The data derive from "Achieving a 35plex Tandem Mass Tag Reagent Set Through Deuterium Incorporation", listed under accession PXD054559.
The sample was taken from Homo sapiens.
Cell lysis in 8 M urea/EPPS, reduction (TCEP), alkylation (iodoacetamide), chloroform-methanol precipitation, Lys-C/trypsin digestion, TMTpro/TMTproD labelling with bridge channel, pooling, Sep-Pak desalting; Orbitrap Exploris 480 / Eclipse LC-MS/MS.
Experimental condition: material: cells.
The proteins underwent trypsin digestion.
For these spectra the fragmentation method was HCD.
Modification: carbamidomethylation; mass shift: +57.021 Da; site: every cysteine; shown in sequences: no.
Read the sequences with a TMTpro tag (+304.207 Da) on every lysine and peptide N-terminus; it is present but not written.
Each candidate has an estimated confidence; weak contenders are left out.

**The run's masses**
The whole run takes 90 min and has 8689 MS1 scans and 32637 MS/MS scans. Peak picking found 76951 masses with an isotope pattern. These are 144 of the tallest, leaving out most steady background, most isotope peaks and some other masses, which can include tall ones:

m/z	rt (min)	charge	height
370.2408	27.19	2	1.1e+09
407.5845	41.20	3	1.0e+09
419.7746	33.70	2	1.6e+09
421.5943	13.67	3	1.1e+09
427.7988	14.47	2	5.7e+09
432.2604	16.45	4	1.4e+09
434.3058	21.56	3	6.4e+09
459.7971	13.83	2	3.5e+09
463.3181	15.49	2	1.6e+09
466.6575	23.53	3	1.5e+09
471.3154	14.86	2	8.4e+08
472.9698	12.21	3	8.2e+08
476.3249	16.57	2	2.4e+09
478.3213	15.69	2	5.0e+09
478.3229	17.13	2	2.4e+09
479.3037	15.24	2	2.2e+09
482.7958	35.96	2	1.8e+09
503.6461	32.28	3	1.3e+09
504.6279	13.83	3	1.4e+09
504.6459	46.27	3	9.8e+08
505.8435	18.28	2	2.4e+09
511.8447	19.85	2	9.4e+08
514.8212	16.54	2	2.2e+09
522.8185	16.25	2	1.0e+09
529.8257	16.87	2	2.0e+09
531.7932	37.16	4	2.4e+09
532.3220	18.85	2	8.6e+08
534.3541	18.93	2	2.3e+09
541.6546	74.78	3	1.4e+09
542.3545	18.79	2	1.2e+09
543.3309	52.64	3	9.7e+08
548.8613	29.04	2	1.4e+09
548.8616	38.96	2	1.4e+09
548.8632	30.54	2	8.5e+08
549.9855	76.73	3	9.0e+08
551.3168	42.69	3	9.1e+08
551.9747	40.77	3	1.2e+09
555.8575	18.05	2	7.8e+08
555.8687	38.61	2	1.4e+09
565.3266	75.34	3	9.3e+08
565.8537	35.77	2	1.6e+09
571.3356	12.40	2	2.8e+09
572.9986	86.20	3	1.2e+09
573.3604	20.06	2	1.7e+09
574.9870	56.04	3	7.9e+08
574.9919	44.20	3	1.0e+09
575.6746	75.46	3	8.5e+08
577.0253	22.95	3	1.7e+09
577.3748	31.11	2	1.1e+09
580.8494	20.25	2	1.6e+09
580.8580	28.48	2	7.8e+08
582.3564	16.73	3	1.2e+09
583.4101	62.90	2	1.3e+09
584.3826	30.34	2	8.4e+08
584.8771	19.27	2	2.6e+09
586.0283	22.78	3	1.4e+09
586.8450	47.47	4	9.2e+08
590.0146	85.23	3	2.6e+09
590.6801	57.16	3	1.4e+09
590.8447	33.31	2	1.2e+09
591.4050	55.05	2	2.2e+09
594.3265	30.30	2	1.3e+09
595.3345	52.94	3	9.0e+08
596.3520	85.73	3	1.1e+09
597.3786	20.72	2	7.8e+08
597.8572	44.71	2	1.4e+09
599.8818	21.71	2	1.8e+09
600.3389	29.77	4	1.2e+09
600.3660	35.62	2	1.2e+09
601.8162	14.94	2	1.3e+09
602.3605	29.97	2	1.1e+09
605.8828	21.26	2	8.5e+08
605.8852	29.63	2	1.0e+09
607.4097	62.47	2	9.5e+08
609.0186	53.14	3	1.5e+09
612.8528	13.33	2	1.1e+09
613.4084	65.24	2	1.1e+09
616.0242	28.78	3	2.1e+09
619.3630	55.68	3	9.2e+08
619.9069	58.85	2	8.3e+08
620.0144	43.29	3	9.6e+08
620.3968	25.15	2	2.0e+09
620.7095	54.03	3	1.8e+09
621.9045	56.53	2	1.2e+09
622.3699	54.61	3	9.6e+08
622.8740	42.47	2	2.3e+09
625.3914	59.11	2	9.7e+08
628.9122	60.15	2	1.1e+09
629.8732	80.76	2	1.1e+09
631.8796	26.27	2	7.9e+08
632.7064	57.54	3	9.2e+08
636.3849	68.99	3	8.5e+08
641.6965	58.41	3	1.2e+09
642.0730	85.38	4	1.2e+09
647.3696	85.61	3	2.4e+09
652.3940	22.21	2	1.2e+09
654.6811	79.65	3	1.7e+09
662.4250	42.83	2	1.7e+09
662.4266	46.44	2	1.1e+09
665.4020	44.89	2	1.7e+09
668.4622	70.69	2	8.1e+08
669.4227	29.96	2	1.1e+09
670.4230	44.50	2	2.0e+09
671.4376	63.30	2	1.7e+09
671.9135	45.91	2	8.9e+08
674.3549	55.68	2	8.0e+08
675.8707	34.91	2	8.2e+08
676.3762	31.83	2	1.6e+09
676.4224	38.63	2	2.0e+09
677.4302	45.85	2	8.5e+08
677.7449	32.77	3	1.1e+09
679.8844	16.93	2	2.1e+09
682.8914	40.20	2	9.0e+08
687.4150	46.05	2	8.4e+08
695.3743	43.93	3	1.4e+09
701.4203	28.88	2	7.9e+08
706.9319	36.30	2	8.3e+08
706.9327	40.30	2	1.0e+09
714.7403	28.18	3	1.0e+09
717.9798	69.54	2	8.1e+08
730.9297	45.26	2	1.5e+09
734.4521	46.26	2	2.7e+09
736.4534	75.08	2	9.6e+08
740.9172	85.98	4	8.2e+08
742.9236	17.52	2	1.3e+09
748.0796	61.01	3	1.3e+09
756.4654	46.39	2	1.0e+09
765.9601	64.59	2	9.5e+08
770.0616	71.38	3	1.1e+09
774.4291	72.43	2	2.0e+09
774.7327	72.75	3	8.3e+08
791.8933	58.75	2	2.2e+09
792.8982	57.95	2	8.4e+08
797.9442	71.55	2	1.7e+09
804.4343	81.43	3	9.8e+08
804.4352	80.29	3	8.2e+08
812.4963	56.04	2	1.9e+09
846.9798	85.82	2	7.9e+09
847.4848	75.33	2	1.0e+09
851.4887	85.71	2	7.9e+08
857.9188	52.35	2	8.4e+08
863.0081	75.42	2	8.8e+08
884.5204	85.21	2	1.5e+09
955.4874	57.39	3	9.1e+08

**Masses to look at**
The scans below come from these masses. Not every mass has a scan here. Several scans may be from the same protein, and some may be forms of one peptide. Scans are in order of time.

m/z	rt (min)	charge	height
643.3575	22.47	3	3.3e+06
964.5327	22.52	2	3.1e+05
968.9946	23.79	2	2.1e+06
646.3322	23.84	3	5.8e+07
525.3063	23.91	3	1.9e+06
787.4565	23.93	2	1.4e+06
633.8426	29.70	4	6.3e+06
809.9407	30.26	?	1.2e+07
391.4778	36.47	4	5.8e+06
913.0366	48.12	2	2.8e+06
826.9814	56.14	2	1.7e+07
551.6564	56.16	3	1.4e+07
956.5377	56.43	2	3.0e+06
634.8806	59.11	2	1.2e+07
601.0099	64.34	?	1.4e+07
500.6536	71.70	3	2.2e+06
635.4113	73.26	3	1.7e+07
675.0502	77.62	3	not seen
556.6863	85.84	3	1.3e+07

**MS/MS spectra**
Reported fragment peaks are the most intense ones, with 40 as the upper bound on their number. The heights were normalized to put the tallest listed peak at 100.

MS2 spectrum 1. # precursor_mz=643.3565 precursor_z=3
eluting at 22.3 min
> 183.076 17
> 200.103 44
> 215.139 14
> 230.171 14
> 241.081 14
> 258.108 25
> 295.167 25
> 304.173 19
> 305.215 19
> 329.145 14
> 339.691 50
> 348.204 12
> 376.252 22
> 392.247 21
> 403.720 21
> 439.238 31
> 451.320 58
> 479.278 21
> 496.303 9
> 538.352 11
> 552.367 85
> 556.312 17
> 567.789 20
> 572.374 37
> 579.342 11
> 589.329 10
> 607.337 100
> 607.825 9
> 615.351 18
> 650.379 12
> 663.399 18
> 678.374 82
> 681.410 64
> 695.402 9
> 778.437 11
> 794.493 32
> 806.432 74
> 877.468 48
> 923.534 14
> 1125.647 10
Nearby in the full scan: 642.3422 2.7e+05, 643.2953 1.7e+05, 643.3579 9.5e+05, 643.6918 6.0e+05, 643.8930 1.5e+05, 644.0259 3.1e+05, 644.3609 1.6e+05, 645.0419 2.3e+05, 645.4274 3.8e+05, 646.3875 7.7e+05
Ions assigned: {"200.103": "internal-QA", "258.108": "internal-QE", "305.215": "whole tag", "329.145": "internal-AQE", "392.247": "b1+", "451.320": "y1+", "479.278": "b2+", "552.367": "y2+", "579.342": "a3+", "589.329": "b3-H2O+", "607.337": "b3+", "650.379": "a4+", "663.399": "y3-H2O+", "678.374": "b4+", "681.410": "y3+", "778.437": "a5+", "794.493": "y4+", "806.432": "b5+", "877.468": "b6+", "923.534": "y5+"}
Candidate: SSQAQAQELETK
Probability correct: 99%
Other possibilities: nothing close

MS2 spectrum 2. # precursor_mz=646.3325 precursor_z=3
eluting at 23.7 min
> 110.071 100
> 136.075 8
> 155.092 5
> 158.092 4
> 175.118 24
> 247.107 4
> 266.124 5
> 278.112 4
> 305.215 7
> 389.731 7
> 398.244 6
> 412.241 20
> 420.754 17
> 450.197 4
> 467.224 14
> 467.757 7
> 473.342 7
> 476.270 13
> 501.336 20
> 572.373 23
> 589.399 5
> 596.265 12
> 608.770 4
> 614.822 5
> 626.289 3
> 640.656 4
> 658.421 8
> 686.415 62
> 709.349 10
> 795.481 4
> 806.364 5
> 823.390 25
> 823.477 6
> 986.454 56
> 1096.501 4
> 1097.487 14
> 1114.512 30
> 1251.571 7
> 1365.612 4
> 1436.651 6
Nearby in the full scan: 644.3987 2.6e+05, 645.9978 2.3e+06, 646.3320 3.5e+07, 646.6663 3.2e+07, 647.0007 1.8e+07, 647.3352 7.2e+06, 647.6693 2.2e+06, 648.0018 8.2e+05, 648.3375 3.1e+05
Ions assigned: {"110.071": "Imm-H", "136.075": "Imm-Y", "158.092": "y1-NH3+", "175.118": "y1+", "266.124": "internal-HQ", "278.112": "internal-YN", "305.215": "whole tag", "412.241": "b5++", "450.197": "y3-NH3+", "467.224": "y3+", "467.757": "b6-NH3++", "473.342": "a2+", "476.270": "b6++", "501.336": "b2+", "572.373": "b3+", "596.265": "y4+", "614.822": "b8++", "626.289": "y9++", "640.656": "prec-NH3+++", "658.421": "a4+", "686.415": "b4+", "709.349": "y5+", "795.481": "a5+", "806.364": "y6-NH3+", "823.390": "y6+", "823.477": "b5+", "986.454": "y7+", "1096.501": "y8-H2O+", "1097.487": "y8-NH3+", "1114.512": "y8+", "1251.571": "y9+", "1365.612": "y10+", "1436.651": "y11+"}
Candidate: PVANHQYNIEYER
Probability correct: 99%
Other possibilities: nothing close

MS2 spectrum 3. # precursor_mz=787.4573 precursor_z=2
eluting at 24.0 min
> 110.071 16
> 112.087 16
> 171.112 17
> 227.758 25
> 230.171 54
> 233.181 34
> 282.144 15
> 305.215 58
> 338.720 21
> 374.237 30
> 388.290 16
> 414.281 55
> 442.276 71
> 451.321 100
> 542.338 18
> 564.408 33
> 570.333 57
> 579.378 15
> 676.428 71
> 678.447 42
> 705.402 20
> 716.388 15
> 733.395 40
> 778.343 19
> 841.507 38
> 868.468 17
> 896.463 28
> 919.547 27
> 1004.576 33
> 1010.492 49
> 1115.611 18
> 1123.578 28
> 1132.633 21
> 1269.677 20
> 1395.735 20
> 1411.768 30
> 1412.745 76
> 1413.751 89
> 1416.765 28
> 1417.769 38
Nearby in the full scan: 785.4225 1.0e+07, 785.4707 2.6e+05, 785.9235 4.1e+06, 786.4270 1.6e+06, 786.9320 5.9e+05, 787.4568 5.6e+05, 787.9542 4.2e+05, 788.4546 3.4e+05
Ions assigned: {"110.071": "Imm-H", "305.215": "whole tag", "414.281": "a1+", "442.276": "b1+", "451.321": "y1+", "542.338": "a2+", "564.408": "y2+", "570.333": "b2+", "678.447": "y3+", "705.402": "a3+", "733.395": "b3+", "841.507": "y4+", "868.468": "a4+", "896.463": "b4+", "1004.576": "y5+", "1010.492": "b5+", "1115.611": "y6-NH3+", "1123.578": "b6+", "1132.633": "y6+"}
Candidate: HQYYNLK
Probability correct: 99%
Other possibilities: nothing close

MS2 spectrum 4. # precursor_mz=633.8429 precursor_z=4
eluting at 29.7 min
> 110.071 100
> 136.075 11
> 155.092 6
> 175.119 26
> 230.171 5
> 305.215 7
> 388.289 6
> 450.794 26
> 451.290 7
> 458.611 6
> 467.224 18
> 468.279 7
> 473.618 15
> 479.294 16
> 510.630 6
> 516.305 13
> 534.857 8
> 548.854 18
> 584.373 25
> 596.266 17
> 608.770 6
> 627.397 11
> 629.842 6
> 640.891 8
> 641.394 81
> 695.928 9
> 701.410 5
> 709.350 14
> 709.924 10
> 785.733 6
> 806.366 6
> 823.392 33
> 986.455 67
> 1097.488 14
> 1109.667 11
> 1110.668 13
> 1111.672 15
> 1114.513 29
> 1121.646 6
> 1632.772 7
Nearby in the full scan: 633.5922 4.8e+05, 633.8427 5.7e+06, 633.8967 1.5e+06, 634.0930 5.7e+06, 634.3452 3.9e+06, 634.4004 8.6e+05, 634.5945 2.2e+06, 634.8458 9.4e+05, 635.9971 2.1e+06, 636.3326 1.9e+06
Compared with scan 2, the neutral mass is about 595.37 Da heavier. Recurring here: scan 2's y1+, y3+, y4+, y5+, y6+, y7+ and y8+. Moved by the same mass, divided by the ion's charge: that scan's b5++ to 709.924 (b7++ here).
Ions assigned: {"110.071": "Imm-H", "136.075": "Imm-Y", "175.119": "y1+", "305.215": "whole tag", "450.794": "b2++", "467.224": "y3+", "468.279": "b1+", "473.618": "b7+++", "516.305": "b8+++", "548.854": "b4++", "584.373": "b5++", "596.266": "y4+", "641.394": "b6++", "701.410": "b7-NH3++", "709.350": "y5+", "709.924": "b7++", "806.366": "y6-NH3+", "823.392": "y6+", "986.455": "y7+", "1097.488": "y8-NH3+", "1114.513": "y8+", "1632.772": "y13+"}
Candidate: YKPVANHQYNIEYER
Probability correct: 99%
Other possibilities: nothing close

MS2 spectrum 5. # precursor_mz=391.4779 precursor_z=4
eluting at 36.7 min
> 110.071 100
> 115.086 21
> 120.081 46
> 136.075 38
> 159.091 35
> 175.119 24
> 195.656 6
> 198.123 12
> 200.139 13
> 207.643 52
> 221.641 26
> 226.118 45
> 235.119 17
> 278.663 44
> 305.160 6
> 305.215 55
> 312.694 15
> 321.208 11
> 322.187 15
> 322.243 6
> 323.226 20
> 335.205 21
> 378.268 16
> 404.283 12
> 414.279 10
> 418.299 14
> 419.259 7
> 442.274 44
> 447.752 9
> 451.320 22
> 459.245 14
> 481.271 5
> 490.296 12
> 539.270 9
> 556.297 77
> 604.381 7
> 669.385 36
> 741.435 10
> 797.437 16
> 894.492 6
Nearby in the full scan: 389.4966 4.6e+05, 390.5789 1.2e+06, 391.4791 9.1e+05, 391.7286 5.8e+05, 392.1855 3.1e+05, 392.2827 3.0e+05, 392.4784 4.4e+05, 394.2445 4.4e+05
Ions assigned: {"110.071": "Imm-H", "120.081": "Imm-F", "175.119": "y1+", "198.123": "internal-PQ-CO", "221.641": "b1++", "226.118": "internal-PQ", "235.119": "internal-PH", "278.663": "b2++", "305.160": "y2-NH3+", "305.215": "whole tag", "322.187": "y2+", "335.205": "b3++", "414.279": "a1+", "442.274": "b1+", "447.752": "b5++", "459.245": "y3+", "539.270": "y4-NH3+", "556.297": "y4+", "669.385": "y5+", "797.437": "y6+", "894.492": "y7+"}
Candidate: HNLPQLPHFR
Probability correct: 99%
Other possibilities: nothing close

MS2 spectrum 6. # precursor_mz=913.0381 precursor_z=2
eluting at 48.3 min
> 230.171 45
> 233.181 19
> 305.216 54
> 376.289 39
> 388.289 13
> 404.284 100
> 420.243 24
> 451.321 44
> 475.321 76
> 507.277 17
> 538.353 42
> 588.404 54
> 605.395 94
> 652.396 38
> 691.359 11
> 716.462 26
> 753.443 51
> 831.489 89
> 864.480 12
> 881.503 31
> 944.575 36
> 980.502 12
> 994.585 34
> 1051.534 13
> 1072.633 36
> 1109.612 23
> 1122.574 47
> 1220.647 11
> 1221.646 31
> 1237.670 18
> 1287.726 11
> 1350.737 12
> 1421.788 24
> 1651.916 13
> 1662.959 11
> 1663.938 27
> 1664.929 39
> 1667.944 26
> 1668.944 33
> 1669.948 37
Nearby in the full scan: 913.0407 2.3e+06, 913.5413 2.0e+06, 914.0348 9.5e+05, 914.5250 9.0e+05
Ions assigned: {"305.216": "whole tag", "376.289": "a1+", "404.284": "b1+", "451.321": "y1+", "475.321": "b2+", "538.353": "y2+", "588.404": "b3+", "652.396": "y3+", "716.462": "b4+", "753.443": "y4+", "831.489": "b5+", "864.480": "y5-NH3+", "881.503": "y5+", "944.575": "b6+", "994.585": "y6+", "1072.633": "b7+", "1109.612": "y7+", "1220.647": "y8-NH3+", "1237.670": "y8+", "1287.726": "b9+", "1421.788": "y10+"}
Candidate: VALQDLQTNSK
Probability correct: 99%
Other possibilities: nothing close

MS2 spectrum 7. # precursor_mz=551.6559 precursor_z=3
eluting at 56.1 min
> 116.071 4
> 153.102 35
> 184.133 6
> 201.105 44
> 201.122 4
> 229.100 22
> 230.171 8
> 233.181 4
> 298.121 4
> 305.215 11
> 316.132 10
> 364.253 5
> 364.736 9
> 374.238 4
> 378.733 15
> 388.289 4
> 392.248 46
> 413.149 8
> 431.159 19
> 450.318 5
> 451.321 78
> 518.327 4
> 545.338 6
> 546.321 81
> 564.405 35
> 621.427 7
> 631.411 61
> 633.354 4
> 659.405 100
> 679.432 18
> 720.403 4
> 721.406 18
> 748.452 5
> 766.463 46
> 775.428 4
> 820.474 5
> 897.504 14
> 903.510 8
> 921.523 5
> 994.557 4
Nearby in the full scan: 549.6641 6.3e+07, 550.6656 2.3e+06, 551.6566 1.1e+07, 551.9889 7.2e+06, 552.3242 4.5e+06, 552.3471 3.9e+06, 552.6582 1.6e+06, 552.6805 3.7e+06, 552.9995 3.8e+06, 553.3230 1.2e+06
Ions assigned: {"201.105": "internal-PM-CO", "229.100": "internal-PM", "298.121": "internal-PMS-H2O", "305.215": "whole tag", "316.132": "internal-PMS", "364.253": "a1+", "392.248": "b1+", "431.159": "internal-PMSD", "451.321": "y1+", "518.327": "a3+", "546.321": "b3+", "564.405": "y2+", "631.411": "a4+", "659.405": "b4+", "679.432": "y3+", "748.452": "y4-H2O+", "766.463": "y4+", "897.504": "y5+", "994.557": "y6+"}
Candidate: SPGLPMSDLK
Probability correct: 99%
Other possibilities: nothing close

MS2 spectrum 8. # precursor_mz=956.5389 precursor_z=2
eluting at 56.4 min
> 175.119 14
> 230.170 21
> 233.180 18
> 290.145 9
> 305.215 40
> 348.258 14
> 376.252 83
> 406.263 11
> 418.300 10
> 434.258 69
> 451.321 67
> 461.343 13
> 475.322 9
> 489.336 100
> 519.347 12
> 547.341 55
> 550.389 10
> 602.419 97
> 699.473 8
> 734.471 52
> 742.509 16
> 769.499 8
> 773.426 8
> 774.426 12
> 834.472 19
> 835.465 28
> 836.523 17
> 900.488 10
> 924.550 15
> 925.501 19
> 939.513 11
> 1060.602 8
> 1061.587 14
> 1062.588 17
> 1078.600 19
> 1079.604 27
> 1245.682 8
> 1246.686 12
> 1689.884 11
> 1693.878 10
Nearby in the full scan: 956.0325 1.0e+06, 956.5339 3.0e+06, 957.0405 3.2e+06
Ions assigned: nothing assigned
Candidate: not identified

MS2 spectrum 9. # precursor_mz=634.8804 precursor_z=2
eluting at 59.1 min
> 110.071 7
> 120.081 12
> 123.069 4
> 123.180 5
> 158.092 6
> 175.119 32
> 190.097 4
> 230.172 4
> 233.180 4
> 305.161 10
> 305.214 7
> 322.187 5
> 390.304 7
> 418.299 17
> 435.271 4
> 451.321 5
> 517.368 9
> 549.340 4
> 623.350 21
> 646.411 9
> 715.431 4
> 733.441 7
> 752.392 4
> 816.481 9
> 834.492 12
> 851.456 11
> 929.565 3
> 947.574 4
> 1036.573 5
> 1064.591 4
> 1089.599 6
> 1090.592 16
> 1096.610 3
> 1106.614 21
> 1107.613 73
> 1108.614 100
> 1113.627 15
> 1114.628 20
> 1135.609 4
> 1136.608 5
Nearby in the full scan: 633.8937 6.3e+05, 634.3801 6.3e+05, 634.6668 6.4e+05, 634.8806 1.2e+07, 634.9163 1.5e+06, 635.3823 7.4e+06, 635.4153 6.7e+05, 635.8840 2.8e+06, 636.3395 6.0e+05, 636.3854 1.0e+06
Ions assigned: {"120.081": "Imm-F", "158.092": "y1-NH3+", "175.119": "y1+", "305.161": "y2-NH3+", "305.214": "whole tag", "322.187": "y2+", "390.304": "a1+", "418.299": "b1+", "435.271": "y3+", "517.368": "b2+", "623.350": "y5+", "646.411": "b3+", "715.431": "b4-H2O+", "733.441": "b4+", "752.392": "y6+", "816.481": "b5-H2O+", "834.492": "b5+", "851.456": "y7+", "929.565": "b6-H2O+", "947.574": "b6+"}
Candidate: IVESTLFR
Probability correct: 99%
Other possibilities: nothing close

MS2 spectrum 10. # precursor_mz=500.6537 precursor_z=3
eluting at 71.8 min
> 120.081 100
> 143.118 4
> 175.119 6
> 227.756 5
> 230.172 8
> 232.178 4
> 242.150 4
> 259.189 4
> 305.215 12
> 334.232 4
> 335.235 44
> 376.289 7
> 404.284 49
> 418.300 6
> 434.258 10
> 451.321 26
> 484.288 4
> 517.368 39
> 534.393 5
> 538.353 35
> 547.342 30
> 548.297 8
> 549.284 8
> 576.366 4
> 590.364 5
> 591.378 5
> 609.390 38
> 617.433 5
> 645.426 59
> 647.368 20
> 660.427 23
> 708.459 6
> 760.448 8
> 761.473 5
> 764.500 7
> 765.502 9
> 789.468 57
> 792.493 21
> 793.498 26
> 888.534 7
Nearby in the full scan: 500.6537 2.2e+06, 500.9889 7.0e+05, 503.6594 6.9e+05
Ions assigned: {"120.081": "Imm-F", "242.150": "internal-LQ", "305.215": "whole tag", "376.289": "a1+", "404.284": "b1+", "451.321": "y1+", "517.368": "b2+", "538.353": "y2+", "591.378": "y3-H2O+", "609.390": "y3+", "617.433": "a3+", "645.426": "b3+", "708.459": "y4+", "764.500": "a4+", "792.493": "b4+"}
Candidate: VLQFVASK
Probability correct: 98%
Other possibilities: nothing close

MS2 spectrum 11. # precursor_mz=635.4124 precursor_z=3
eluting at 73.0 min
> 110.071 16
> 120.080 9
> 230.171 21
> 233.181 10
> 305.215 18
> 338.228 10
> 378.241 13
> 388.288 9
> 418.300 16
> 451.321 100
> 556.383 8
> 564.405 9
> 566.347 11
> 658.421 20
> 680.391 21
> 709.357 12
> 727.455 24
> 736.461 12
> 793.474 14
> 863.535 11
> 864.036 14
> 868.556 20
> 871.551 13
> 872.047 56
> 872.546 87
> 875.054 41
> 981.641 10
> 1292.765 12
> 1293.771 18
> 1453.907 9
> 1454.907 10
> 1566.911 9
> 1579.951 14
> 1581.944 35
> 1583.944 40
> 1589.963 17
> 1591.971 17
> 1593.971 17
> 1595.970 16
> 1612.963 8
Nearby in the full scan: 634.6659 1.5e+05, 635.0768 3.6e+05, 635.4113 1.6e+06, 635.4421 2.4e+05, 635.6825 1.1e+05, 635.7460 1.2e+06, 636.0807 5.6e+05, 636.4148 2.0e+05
Ions assigned: {"305.215": "whole tag", "338.228": "b3++", "378.241": "b4-NH3++", "418.300": "b1+", "451.321": "y1+", "556.383": "b7++", "566.347": "y2+", "658.421": "b3-NH3+", "680.391": "y3+", "727.455": "b10++", "793.474": "y4+", "868.556": "b5-NH3+", "981.641": "b6-NH3+", "1453.907": "b10+", "1454.907": "b10+ 13C"}
Candidate: ITRPLLLLNDK
Probability correct: 99%
Other possibilities: nothing close

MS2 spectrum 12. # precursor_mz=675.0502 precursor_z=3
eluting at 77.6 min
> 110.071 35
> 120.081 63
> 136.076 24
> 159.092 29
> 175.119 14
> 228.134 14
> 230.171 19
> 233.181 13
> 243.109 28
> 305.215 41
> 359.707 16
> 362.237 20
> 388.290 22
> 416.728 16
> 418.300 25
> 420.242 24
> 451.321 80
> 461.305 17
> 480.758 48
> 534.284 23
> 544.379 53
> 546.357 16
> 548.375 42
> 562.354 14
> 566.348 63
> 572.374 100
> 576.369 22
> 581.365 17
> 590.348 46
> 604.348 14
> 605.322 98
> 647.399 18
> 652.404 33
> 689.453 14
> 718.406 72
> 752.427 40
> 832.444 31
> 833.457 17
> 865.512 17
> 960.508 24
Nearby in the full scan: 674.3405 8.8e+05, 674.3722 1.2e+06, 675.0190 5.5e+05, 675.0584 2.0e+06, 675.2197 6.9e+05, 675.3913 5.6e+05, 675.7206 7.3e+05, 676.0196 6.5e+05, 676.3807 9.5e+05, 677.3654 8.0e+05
Ions assigned: {"159.092": "Imm-W", "305.215": "whole tag", "420.242": "b1+", "451.321": "y1+", "534.284": "b2+", "566.348": "y2+", "605.322": "b3+", "718.406": "b4+", "752.427": "y3+", "832.444": "b5+", "865.512": "y4+", "960.508": "b6+"}
Candidate: N(+0.98)NALNQVVLWDK
Probability correct: 85%
Other possibilities: NN(+0.98)ALNQVVLWDK, 5%

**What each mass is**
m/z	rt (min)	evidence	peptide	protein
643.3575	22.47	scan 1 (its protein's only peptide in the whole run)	SSQAQAQELETK	SLC29A2 (rests on one peptide)
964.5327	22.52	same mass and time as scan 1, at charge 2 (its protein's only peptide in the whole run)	SSQAQAQELETK	SLC29A2 (rests on one peptide)
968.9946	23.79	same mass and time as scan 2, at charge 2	PVANHQYNIEYER	GTF2F2
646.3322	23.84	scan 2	PVANHQYNIEYER	GTF2F2
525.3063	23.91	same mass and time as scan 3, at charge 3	HQYYNLK	GTF2F2
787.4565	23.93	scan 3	HQYYNLK	GTF2F2
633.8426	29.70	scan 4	YKPVANHQYNIEYER	GTF2F2
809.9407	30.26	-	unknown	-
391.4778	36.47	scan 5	HNLPQLPHFR	FBH1
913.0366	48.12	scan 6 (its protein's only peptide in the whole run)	VALQDLQTNSK	TAF6L (rests on one peptide)
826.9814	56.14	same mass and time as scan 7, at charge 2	SPGLPMSDLK	MPRIP
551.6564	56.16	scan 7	SPGLPMSDLK	MPRIP
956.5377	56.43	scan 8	unknown	-
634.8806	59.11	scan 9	IVESTLFR	DOCK5
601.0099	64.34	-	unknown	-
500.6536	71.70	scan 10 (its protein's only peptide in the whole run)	VLQFVASK	DIXDC1 (rests on one peptide)
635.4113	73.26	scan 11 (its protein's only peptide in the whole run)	ITRPLLLLNDK	CPNE2 (rests on one peptide)
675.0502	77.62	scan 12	N(+0.98)NALNQVVLWDK (site uncertain)	SPCS3
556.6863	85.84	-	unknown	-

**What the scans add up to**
- Scans 2, 3 and 4: 3 peptides of General transcription factor IIF subunit 2 (GTF2F2, P13984). These scans cover residues 153-167 and 194-200 of its 249 residues.